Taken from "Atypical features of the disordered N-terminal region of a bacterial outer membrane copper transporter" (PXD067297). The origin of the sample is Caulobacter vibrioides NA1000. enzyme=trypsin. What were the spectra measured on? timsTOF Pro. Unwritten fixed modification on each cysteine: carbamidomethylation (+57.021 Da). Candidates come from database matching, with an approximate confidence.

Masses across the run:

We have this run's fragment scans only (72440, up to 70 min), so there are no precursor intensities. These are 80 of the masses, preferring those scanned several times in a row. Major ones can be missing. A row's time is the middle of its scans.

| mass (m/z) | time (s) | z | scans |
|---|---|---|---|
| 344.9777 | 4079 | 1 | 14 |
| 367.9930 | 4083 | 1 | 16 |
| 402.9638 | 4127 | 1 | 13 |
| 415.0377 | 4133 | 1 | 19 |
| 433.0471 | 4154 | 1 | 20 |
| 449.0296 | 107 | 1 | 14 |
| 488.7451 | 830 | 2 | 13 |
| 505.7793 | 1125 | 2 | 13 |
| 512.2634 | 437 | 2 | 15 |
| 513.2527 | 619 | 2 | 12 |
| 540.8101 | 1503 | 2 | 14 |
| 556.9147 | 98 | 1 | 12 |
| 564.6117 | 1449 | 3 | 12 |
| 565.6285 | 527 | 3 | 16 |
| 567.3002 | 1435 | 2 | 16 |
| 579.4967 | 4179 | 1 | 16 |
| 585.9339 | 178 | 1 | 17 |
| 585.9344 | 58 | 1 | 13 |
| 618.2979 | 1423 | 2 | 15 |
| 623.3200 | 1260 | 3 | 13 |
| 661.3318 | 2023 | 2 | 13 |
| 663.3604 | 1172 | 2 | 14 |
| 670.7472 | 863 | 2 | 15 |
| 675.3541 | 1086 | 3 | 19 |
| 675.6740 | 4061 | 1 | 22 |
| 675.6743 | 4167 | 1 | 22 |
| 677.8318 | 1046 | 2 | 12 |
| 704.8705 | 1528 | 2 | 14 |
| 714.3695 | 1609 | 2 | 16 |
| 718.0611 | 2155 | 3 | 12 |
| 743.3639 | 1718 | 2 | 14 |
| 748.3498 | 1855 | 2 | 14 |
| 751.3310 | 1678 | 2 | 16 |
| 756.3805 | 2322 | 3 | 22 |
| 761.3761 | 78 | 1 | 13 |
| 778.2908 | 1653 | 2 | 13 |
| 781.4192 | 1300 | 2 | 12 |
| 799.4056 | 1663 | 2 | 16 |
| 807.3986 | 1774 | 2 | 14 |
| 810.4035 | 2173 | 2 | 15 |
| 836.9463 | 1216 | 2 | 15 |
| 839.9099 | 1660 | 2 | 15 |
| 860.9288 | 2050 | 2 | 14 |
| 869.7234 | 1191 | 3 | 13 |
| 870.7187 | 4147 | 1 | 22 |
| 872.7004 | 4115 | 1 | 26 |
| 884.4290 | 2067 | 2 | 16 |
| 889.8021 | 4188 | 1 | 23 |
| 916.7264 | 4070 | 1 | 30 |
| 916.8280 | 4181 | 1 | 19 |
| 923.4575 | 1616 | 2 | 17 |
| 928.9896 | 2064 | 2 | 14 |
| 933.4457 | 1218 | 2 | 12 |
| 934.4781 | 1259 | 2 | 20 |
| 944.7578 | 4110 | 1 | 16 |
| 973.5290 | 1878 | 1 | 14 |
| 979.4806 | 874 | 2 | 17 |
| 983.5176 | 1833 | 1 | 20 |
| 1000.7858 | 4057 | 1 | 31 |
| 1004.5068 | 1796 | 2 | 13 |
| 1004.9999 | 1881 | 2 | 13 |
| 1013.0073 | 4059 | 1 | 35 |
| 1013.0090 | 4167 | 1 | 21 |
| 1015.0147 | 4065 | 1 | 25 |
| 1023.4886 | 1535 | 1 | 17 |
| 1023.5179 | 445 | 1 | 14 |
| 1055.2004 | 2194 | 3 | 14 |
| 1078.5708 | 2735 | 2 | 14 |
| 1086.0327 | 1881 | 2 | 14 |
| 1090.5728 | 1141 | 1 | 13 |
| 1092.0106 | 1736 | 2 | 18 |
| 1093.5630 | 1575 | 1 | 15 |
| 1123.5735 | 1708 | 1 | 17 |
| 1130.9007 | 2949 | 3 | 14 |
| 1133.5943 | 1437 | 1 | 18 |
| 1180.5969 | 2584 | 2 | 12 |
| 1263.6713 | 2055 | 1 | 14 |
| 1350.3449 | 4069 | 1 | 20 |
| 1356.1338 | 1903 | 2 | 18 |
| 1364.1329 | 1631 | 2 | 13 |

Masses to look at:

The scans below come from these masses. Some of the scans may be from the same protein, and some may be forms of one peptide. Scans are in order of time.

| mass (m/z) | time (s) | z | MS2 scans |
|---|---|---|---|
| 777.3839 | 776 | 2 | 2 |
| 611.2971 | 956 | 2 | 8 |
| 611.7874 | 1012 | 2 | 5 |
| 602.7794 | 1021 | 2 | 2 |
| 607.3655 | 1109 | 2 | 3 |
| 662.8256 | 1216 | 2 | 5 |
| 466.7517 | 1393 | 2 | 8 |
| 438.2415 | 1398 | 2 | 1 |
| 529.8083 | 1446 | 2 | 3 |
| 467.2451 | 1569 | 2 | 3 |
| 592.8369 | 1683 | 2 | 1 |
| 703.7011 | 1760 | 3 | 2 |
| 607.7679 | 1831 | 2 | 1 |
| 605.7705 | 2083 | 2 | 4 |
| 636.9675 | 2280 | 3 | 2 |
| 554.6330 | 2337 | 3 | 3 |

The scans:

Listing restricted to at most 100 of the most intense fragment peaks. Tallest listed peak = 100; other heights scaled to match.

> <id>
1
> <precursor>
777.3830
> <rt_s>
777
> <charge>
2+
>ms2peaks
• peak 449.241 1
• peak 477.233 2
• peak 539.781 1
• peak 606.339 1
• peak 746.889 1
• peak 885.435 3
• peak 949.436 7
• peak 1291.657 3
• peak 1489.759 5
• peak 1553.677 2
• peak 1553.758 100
Candidate: FDTIKPSEEM(+15.99)KGR
Estimated confidence: 90%
Alternatives: none
Identified fragments: 1553.758 (prec), 949.436 (y8), 1291.657 (y11), 477.233 (b4), 449.241 (a4)

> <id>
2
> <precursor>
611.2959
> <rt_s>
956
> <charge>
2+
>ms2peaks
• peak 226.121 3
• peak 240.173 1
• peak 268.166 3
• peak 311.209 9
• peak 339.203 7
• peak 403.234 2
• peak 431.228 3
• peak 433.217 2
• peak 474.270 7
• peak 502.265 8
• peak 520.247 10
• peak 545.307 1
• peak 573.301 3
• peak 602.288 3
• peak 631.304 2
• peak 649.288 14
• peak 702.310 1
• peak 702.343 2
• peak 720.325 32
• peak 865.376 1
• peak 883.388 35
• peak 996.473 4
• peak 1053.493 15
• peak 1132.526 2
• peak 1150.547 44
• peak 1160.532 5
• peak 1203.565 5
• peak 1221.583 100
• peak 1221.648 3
Candidate: APGLYAESSNGR
Estimated confidence: 99%
Alternatives: none
Identified fragments: 1221.583 (prec), 1150.547 (y11), 883.388 (y8), 720.325 (y7), 1053.493 (y10), 649.288 (y6), 520.247 (y5), 311.209 (a4), 502.265 (b5), 339.203 (b4), 474.270 (a5), 996.473 (y9), 573.301 (b6), 268.166 (int PGL), 431.228 (int PGLY), 602.288 (prec-H2O^2+), 226.121 (b3), 702.343 (b7), 1132.526 (y11-H2O), 433.217 (y4), 631.304 (int PGLYAE), 545.307 (a6), 865.376 (y8-H2O), 702.310 (y7-H2O)

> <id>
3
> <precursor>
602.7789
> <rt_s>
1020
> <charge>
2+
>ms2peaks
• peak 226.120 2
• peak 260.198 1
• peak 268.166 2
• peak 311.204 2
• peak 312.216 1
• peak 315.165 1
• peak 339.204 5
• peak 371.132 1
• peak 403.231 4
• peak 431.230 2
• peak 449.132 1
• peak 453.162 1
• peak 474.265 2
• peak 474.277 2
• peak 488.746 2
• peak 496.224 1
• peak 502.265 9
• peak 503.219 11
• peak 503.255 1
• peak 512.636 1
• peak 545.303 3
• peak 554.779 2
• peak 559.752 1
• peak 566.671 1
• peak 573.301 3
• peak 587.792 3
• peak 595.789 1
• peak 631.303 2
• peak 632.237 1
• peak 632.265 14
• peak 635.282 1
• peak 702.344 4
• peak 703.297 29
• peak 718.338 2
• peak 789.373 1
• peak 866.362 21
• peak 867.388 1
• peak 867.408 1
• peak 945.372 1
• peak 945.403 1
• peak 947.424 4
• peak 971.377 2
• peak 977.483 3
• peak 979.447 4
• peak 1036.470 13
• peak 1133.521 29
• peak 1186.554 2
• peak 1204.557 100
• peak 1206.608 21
Compared with scan 2, the neutral mass is about 17.03 Da lighter. Shared peaks include scan 2's b3, b4, b5, b6 and b7. Moved by the same mass: that scan's y5 to 503.219, y6 to 632.265, y7 to 703.297, y8 to 866.362, y9 to 979.447.
Candidate: APGLYAESSN(-17.03)GR
Estimated confidence: 70%
Alternatives: something unlisted [30%]
Identified fragments: 1204.557 (prec), 1133.521 (y11), 703.297 (y7), 866.362 (y8), 632.265 (y6), 1036.470 (y10), 503.219 (y5), 502.265 (b5), 339.204 (b4), 979.447 (y9), 702.344 (b7), 545.303 (a6), 573.301 (b6), 226.120 (b3), 431.230 (int PGLY), 311.204 (a4), 268.166 (int PGL), 631.303 (int PGLYAE), 789.373 (b8)

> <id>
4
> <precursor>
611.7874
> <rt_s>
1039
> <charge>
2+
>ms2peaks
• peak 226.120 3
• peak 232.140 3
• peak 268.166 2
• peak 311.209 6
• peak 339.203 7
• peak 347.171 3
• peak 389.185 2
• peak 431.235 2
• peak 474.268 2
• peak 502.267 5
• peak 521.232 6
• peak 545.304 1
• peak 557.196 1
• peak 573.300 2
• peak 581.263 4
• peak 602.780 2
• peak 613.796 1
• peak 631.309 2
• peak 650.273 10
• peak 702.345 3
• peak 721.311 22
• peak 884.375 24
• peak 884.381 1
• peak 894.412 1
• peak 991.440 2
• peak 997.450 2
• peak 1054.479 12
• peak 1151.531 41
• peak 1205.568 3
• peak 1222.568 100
Compared with scan 2, the neutral mass is about 0.98 Da heavier. The peaks in common include that scan's b3, b4, b5, b6 and b7. Shifted by that mass: scan 2's y5 to 521.232, y6 to 650.273, y7 to 721.311, y8 to 884.375, y9 to 997.450.
Candidate: APGLYAESSN(+0.98)GR
Estimated confidence: 99%
Alternatives: none
Identified fragments: 1222.568 (prec), 1151.531 (y11), 884.375 (y8), 721.311 (y7), 1054.479 (y10), 650.273 (y6), 339.203 (b4), 521.232 (y5), 311.209 (a4), 502.267 (b5), 232.140 (y2), 226.120 (b3), 347.171 (y3), 702.345 (b7), 602.780 (prec-H2O^2+), 997.450 (y9), 474.268 (a5), 991.440 (b10), 573.300 (b6), 631.309 (int PGLYAE), 268.166 (int PGL), 545.304 (a6)

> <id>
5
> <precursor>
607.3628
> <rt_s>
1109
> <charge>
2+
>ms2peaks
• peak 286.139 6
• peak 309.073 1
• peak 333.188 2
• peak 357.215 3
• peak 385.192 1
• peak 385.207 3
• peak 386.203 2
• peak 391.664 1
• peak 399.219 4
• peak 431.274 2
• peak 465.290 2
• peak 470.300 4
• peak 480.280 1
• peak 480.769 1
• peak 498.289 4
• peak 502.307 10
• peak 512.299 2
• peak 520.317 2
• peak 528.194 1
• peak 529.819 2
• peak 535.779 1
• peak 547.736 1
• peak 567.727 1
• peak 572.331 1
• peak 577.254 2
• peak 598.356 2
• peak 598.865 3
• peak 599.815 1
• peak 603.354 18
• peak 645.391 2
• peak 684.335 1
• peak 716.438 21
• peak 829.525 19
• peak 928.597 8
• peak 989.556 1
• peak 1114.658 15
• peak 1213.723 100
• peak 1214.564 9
Candidate: VGEVIITAQKR
Estimated confidence: 99%
Alternatives: none
Identified fragments: 1213.723 (prec), 716.438 (y6), 829.525 (y7), 603.354 (y5), 1114.658 (y10), 502.307 (y4), 928.597 (y8), 286.139 (b3), 470.300 (a5), 498.289 (b5), 385.207 (b4), 357.215 (a4), 598.865 (prec-NH3^2+), 520.317 (b10^2+), 598.356 (prec-H2O^2+), 431.274 (y3), 480.280 (b5-H2O)

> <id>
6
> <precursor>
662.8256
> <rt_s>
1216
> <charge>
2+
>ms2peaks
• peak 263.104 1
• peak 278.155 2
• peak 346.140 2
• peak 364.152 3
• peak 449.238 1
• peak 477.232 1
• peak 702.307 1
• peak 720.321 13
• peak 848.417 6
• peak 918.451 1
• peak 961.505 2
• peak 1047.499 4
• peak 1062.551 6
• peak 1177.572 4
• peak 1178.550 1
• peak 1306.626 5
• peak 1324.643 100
Relative to scan 1, the neutral mass is about 229.11 Da lighter. Recurring here: that scan's b4. Moved by the same mass: scan 1's y8 to 720.321 (y6 here), y11 to 1062.551 (y9 here).
Candidate: FDTIKPSEEMK
Estimated confidence: 99%
Alternatives: none
Identified fragments: 1324.643 (prec), 720.321 (y6), 1062.551 (y9), 848.417 (y7), 1177.572 (y10), 1047.499 (b9), 364.152 (b3), 961.505 (y8), 278.155 (y2), 346.140 (b3-H2O), 263.104 (b2), 477.232 (b4), 449.238 (a4), 918.451 (b8), 1178.550 (b10), 702.307 (y6-H2O)

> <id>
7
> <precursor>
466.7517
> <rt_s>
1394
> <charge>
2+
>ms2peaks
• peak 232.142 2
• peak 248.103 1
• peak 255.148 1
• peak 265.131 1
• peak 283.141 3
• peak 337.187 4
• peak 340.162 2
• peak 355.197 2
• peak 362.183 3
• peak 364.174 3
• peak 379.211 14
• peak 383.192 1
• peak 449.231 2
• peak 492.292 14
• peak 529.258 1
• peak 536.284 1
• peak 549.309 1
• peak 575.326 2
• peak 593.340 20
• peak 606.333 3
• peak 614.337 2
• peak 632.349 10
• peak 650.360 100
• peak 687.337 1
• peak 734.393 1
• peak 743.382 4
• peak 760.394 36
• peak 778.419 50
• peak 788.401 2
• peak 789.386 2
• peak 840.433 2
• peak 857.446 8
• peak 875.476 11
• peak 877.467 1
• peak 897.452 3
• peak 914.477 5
Candidate: GPQGTLFGR
Estimated confidence: 99%
Alternatives: none
Identified fragments: 650.360 (y6), 778.419 (y7), 593.340 (y5), 492.292 (y4), 379.211 (y3), 875.476 (y8), 632.349 (y6-H2O), 362.183 (y3-NH3), 283.141 (b3), 575.326 (y5-H2O), 232.142 (y2), 340.162 (b4), 536.284 (b6-H2O), 265.131 (b3-H2O), 255.148 (a3)

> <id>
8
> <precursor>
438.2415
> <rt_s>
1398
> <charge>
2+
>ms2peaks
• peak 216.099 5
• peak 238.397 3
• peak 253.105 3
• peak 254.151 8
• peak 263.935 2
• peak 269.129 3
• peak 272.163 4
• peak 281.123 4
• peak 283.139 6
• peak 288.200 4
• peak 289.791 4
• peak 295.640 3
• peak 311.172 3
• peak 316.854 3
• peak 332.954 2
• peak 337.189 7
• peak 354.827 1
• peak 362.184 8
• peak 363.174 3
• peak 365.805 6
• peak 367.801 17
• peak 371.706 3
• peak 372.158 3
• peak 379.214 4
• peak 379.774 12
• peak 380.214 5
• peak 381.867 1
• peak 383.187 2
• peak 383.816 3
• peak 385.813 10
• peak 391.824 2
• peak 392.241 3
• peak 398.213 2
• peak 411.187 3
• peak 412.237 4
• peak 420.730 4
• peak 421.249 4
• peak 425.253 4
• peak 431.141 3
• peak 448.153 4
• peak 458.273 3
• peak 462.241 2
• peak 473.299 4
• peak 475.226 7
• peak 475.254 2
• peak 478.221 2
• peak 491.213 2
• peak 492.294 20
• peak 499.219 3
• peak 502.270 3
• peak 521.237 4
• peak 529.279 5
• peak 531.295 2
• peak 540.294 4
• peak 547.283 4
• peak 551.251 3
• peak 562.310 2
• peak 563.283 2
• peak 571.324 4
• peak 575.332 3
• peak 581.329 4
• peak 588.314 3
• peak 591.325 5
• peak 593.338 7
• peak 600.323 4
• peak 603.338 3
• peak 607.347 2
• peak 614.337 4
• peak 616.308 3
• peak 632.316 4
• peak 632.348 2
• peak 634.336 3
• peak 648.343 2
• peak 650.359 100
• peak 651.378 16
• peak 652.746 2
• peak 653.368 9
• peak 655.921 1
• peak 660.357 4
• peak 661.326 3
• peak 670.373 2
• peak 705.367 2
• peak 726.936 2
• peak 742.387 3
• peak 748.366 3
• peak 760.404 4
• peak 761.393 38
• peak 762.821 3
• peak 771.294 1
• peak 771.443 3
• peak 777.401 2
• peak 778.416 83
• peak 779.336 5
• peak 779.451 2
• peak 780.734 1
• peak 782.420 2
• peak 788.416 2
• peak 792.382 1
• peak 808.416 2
Relative to scan 7, the neutral mass is about 57.02 Da lighter. Shared peaks include that scan's y4, y5, y6 and y7. Shifted by that mass: scan 7's b4 to 283.139 (b3 here).
Candidate: PQGTLFGR
Estimated confidence: 99%
Alternatives: none
Identified fragments: 650.359 (y6), 778.416 (y7), 761.393 (y7-NH3), 492.294 (y4), 362.184 (y3-NH3), 593.338 (y5), 283.139 (b3), 760.404 (y7-H2O), 575.332 (y5-H2O), 632.348 (y6-H2O)

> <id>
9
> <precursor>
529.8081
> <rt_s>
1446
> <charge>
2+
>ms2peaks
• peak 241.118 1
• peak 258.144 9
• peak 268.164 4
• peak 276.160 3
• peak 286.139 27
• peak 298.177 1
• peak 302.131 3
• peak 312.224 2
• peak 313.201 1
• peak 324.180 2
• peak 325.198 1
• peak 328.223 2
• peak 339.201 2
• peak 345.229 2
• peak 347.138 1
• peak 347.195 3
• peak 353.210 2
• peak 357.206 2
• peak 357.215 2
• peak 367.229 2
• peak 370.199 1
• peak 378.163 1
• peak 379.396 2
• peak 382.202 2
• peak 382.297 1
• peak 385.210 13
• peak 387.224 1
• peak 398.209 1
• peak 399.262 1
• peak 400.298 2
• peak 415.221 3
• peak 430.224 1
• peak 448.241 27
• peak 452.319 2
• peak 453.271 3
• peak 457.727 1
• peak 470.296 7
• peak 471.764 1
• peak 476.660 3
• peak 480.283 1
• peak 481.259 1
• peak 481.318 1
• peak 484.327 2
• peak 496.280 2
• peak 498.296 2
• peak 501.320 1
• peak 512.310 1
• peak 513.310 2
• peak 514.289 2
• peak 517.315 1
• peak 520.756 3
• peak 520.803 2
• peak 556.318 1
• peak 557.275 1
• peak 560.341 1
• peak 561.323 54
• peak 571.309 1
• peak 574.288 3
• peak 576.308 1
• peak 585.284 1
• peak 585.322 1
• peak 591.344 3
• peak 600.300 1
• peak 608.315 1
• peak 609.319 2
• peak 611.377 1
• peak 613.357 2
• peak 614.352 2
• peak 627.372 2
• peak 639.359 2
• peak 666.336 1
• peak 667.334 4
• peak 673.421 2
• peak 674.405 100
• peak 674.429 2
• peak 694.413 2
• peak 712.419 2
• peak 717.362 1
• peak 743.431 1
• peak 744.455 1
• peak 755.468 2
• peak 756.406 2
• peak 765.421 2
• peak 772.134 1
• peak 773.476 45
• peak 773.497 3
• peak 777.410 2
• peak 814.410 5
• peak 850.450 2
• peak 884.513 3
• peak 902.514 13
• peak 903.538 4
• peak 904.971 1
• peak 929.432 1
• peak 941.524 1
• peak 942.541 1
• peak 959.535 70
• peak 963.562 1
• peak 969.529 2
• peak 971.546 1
Against scan 5, this peptide measures about 155.11 Da lighter. Shared peaks include that scan's b3, b4 and b5. Shifted by that mass: scan 5's y3 to 276.160 (y2 here), y4 to 347.195 (y3 here), y5 to 448.241 (y4 here), y6 to 561.323 (y5 here), y7 to 674.405 (y6 here).
Candidate: VGEVIITAQ(+0.98)K
Estimated confidence: 98%
Alternatives: none
Identified fragments: 674.405 (y6), 959.535 (y9), 561.323 (y5), 773.476 (y7), 286.139 (b3), 448.241 (y4), 385.210 (b4), 902.514 (y8), 258.144 (a3), 470.296 (a5), 347.195 (y3), 276.160 (y2), 884.513 (y8-H2O), 415.221 (int ITAQ(+0.98)), 498.296 (b5), 755.468 (y7-H2O), 520.803 (prec-H2O^2+), 357.215 (a4), 328.223 (int IIT), 694.413 (b7-H2O), 712.419 (b7), 399.262 (int IITA), 941.524 (y9-H2O), 471.764 (y9-NH3^2+), 430.224 (y4-H2O), 611.377 (b6), 480.283 (y9^2+)

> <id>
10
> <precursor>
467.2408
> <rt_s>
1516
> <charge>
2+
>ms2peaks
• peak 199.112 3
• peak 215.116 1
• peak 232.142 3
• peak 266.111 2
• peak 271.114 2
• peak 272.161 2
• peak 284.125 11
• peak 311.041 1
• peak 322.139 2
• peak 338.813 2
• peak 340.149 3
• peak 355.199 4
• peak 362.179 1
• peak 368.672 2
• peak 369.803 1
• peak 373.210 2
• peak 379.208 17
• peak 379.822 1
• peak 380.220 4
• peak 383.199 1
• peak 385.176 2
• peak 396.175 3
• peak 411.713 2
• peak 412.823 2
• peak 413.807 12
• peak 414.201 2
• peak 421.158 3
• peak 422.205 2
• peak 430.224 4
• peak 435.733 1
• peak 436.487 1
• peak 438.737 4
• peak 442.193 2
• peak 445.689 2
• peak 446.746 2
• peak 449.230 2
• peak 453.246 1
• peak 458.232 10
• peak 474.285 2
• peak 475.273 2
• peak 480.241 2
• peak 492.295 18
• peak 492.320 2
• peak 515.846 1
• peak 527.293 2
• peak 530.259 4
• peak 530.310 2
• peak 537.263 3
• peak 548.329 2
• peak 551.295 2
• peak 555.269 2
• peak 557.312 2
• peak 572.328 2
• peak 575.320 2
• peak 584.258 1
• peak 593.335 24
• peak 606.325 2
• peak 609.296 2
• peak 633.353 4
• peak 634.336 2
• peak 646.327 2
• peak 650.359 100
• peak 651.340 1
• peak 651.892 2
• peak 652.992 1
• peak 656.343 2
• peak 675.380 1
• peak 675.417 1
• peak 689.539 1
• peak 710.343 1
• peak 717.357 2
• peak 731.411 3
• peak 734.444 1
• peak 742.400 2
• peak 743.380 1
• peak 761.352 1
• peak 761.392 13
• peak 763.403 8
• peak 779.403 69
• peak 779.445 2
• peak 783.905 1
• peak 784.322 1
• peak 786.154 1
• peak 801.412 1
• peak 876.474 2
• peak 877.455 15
Against scan 7, the neutral mass is about 0.98 Da heavier. Shared peaks include scan 7's y2, y3, y4, y5 and y6. Moved by the same mass: scan 7's b3 to 284.125, y7 to 779.403, y8 to 876.474.
Candidate: GPQ(+0.98)GTLFGR
Estimated confidence: 99%
Alternatives: none
Identified fragments: 650.359 (y6), 779.403 (y7), 593.335 (y5), 492.295 (y4), 379.208 (y3), 761.392 (y7-H2O), 284.125 (b3), 458.232 (prec-H2O^2+), 430.224 (y8-NH3^2+), 438.737 (y8^2+), 537.263 (b6-H2O), 232.142 (y2), 474.285 (y4-H2O), 475.273 (y4-NH3), 575.320 (y5-H2O), 555.269 (b6), 414.201 (a5), 266.111 (b3-H2O), 272.161 (int GTL), 876.474 (y8), 442.193 (b5), 215.116 (y2-NH3), 362.179 (y3-NH3)

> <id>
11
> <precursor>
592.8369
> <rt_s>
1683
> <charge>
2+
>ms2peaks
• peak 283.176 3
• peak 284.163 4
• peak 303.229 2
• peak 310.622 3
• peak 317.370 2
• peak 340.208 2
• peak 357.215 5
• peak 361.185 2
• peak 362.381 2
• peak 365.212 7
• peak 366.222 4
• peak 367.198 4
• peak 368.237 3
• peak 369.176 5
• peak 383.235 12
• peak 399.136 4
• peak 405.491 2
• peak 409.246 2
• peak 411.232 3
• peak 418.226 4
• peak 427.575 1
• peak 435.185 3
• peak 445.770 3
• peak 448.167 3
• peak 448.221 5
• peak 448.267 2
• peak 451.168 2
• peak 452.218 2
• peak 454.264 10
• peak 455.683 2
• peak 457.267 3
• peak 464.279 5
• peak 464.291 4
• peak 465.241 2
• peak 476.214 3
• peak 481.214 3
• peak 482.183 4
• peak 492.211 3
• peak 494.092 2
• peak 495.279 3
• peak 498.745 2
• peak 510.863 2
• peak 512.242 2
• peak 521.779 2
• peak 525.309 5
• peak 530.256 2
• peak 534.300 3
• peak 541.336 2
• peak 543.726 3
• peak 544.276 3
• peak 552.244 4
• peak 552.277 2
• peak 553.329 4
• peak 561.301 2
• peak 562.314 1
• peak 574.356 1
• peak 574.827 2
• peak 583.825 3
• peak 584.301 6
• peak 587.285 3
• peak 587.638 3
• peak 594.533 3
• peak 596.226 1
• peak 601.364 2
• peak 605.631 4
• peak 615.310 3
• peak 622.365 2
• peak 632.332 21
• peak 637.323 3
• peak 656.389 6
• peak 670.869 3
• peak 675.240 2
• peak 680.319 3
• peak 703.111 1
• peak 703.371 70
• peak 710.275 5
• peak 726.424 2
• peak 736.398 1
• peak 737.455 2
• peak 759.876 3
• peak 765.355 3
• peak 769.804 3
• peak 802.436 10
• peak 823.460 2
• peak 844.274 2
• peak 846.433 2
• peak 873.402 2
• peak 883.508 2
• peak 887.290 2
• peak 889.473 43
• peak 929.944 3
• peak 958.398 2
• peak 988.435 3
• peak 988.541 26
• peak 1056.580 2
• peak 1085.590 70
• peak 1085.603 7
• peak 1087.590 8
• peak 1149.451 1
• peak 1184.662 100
Candidate: VPVSVAAISGER
Estimated confidence: 99%
Alternatives: none
Identified fragments: 1184.662 (prec), 703.371 (y7), 1085.590 (y11), 889.473 (y9), 988.541 (y10), 632.332 (y6), 383.235 (b4), 454.264 (int PVSVA), 802.436 (y8), 365.212 (b4-H2O), 448.221 (y4), 357.215 (int VSVA), 464.291 (b5-H2O), 553.329 (b6), 615.310 (y6-NH3), 534.300 (y11-H2O^2+), 583.825 (prec-H2O^2+), 544.276 (y5-NH3), 361.185 (y3), 561.301 (y5), 737.455 (b8)

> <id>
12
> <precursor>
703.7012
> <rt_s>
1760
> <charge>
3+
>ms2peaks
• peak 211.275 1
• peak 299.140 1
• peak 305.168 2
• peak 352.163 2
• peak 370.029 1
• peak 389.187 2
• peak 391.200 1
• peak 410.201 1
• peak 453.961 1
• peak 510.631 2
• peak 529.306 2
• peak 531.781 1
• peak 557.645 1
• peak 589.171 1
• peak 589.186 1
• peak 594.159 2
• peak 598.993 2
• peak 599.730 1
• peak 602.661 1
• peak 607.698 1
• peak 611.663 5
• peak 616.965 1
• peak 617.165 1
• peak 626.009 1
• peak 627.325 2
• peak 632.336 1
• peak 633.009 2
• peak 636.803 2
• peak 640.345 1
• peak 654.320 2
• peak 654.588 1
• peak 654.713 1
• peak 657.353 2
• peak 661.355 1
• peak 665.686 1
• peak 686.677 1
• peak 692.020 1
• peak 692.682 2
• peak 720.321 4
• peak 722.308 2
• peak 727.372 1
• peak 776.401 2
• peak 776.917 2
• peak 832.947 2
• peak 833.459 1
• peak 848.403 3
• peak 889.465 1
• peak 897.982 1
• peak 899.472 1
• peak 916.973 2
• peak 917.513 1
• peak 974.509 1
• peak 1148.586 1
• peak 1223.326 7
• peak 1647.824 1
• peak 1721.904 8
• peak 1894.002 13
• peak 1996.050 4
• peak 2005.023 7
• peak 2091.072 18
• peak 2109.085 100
Against scan 6, this peptide measures about 784.45 Da heavier. Recurring here: that scan's y6 and y7. Shifted by that mass: scan 6's b3 to 1148.586 (b11 here).
Candidate: NTTAGIVKFDTIKPSEEMK
Estimated confidence: 99%
Alternatives: none
Identified fragments: 2109.085 (prec), 1894.002 (y17), 1721.904 (y15), 720.321 (y6), 848.403 (y7), 776.401 (y13^2+), 657.353 (b7), 389.187 (y3-H2O), 832.947 (y14^2+), 654.320 (y11-NH3^2+), 1148.586 (b11), 531.781 (y9^2+), 665.686 (y18^3+)

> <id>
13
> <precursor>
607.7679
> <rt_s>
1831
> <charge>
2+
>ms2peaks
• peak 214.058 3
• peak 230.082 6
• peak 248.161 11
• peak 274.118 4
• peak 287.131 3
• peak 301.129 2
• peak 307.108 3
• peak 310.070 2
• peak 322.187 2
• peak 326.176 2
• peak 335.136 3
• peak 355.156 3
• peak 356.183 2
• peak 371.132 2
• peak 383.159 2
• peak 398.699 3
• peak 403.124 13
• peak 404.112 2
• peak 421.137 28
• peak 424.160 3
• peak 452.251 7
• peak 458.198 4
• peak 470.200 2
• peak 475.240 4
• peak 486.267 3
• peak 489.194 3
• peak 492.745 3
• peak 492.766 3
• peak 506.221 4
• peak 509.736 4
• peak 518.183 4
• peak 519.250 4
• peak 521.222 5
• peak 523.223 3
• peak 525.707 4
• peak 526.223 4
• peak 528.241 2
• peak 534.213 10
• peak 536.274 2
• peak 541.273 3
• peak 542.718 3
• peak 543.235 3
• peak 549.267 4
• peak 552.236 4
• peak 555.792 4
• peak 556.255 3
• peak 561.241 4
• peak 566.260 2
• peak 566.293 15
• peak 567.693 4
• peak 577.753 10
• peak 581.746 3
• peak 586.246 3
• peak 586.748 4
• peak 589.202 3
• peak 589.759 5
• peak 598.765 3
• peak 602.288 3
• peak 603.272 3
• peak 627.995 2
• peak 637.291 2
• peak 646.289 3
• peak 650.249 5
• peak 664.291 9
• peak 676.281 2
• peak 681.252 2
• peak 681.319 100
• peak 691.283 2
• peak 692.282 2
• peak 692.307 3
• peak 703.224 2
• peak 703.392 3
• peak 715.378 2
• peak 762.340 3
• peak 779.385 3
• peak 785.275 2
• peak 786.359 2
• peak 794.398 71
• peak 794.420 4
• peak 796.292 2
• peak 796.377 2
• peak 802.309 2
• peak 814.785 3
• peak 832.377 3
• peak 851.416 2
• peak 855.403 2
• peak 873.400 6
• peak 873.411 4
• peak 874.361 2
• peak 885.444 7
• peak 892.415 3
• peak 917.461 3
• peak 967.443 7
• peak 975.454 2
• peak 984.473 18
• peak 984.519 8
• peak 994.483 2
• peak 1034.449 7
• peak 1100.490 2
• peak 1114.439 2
Candidate: DDW(+3.99)IDNGFTK
Estimated confidence: 90%
Alternatives: none
Identified fragments: 681.319 (y6), 794.398 (y7), 421.137 (b3), 984.473 (y8), 566.293 (y5), 403.124 (b3-H2O), 248.161 (y2), 534.213 (b4), 664.291 (y6-NH3), 452.251 (y4), 967.443 (y8-NH3), 506.221 (a4), 549.267 (y5-NH3), 598.765 (prec-H2O^2+), 492.745 (y8^2+), 802.309 (b7-H2O)

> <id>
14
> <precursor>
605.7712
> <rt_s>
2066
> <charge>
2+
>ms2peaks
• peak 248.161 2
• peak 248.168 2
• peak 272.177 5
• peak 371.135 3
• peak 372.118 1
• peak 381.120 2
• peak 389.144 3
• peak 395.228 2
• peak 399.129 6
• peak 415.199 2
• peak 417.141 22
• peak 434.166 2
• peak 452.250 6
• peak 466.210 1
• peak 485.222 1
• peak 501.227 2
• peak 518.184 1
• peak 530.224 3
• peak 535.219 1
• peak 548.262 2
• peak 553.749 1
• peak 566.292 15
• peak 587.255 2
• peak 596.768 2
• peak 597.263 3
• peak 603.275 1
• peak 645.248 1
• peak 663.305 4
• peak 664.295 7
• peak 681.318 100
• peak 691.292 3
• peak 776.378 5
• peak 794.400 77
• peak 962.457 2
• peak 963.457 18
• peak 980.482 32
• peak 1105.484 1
Relative to scan 13, the neutral mass is about 3.99 Da lighter. Recurring here: that scan's y2, y4, y5, y6 and y7. Moved by the same mass: that scan's b3 to 417.141, b4 to 530.224, y8 to 980.482.
Candidate: DDWIDNGFTK
Estimated confidence: 99%
Alternatives: none
Identified fragments: 681.318 (y6), 794.400 (y7), 980.482 (y8), 417.141 (b3), 963.457 (y8-NH3), 566.292 (y5), 664.295 (y6-NH3), 452.250 (y4), 399.129 (b3-H2O), 663.305 (y6-H2O), 530.224 (b4), 597.263 (prec-NH3^2+), 389.144 (a3), 395.228 (y3), 415.199 (int DWI), 548.262 (y9^2+), 596.768 (prec-H2O^2+), 434.166 (int DNGF), 248.161 (y2), 962.457 (y8-H2O), 645.248 (b5)

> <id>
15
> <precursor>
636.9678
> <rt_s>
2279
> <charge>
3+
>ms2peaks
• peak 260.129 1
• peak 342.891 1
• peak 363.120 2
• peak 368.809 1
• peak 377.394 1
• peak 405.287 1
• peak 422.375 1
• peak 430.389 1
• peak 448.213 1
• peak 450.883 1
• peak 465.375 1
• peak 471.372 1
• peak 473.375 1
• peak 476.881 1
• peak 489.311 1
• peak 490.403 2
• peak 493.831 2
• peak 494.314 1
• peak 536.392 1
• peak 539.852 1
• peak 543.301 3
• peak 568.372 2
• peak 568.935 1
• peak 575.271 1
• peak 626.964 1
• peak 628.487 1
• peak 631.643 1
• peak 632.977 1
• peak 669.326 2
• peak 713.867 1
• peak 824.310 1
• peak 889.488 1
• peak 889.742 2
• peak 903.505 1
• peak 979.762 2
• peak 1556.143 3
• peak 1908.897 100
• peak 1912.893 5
Candidate: SENLQDVPVSVAAISGER with a calcium ion in place of two protons (+37.947 Da); the site is not settled
Estimated confidence: 40%
Alternatives: something unlisted [60%]
Identified fragments: 1908.897 (prec), 543.301 (y11^2+), 669.326 (y13^2+), 448.213 (y4), 824.310 (b7), 889.488 (y9)

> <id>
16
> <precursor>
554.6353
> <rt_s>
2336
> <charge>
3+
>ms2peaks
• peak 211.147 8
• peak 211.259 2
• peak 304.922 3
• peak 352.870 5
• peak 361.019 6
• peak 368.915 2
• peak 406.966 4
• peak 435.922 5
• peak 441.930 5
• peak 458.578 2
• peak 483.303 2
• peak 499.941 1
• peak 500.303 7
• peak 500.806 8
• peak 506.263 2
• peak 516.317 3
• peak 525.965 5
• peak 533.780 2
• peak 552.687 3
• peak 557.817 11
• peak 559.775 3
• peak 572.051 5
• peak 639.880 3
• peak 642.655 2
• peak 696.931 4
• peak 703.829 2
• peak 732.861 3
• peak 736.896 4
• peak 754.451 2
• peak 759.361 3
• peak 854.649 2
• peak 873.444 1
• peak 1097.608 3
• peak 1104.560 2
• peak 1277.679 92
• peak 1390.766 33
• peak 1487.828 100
Candidate: SSPLYDLDRVEVLR
Estimated confidence: 90%
Alternatives: none
Identified fragments: 1487.828 (y12), 1277.679 (y10), 1390.766 (y11), 557.817 (y9^2+), 500.806 (y8^2+ iso1), 500.303 (y8^2+), 1097.608 (y9-NH3), 516.317 (y4), 754.451 (y6-NH3)

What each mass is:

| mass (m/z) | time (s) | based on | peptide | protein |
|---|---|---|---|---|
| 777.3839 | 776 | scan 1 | FDTIKPSEEM(+15.99)KGR | TonB-dependent receptor (A0A0H3C9P0) |
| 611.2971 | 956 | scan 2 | APGLYAESSNGR | TonB-dependent receptor (A0A0H3C9P0) |
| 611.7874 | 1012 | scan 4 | APGLYAESSN(+0.98)GR | TonB-dependent receptor (A0A0H3C9P0) |
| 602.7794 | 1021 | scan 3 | APGLYAESSN(-17.03)GR (uncertain) | TonB-dependent receptor (A0A0H3C9P0), if the peptide is right |
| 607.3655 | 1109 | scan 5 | VGEVIITAQKR | TonB-dependent receptor (A0A0H3C9P0) |
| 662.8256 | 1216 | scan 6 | FDTIKPSEEMK | TonB-dependent receptor (A0A0H3C9P0) |
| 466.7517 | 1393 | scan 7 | GPQGTLFGR | TonB-dependent receptor (A0A0H3C9P0) |
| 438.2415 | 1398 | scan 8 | PQGTLFGR | TonB-dependent receptor (A0A0H3C9P0) |
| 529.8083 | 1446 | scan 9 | VGEVIITAQ(+0.98)K | TonB-dependent receptor (A0A0H3C9P0) |
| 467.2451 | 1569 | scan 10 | GPQ(+0.98)GTLFGR | TonB-dependent receptor (A0A0H3C9P0) |
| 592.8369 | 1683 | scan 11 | VPVSVAAISGER | TonB-dependent receptor (A0A0H3C9P0) |
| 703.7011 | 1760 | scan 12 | NTTAGIVKFDTIKPSEEMK | TonB-dependent receptor (A0A0H3C9P0) |
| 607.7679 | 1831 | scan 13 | DDW(+3.99)IDNGFTK | TonB-dependent receptor (A0A0H3C9P0) |
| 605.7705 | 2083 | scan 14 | DDWIDNGFTK | TonB-dependent receptor (A0A0H3C9P0) |
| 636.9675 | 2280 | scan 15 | SENLQDVPVSVAAISGER, carrying a calcium ion in place of two protons (+37.947 Da) at an undetermined site (only a guess) | TonB-dependent receptor (A0A0H3C9P0), if the peptide is right |
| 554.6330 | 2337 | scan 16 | SSPLYDLDRVEVLR | TonB-dependent receptor (A0A0H3C9P0) |

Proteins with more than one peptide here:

- Scans 1, 2, 4, 5, 6, 7, 8, 9, 10, 11, 12, 13, 14 and 16: 11 peptides of TonB-dependent receptor (CCNA_02048, A0A0H3C9P0). These scans cover residues 38-48, 55-66, 84-95, 134-177 and 215-224 of its 726 residues. Scans 3 and 15 may belong here too.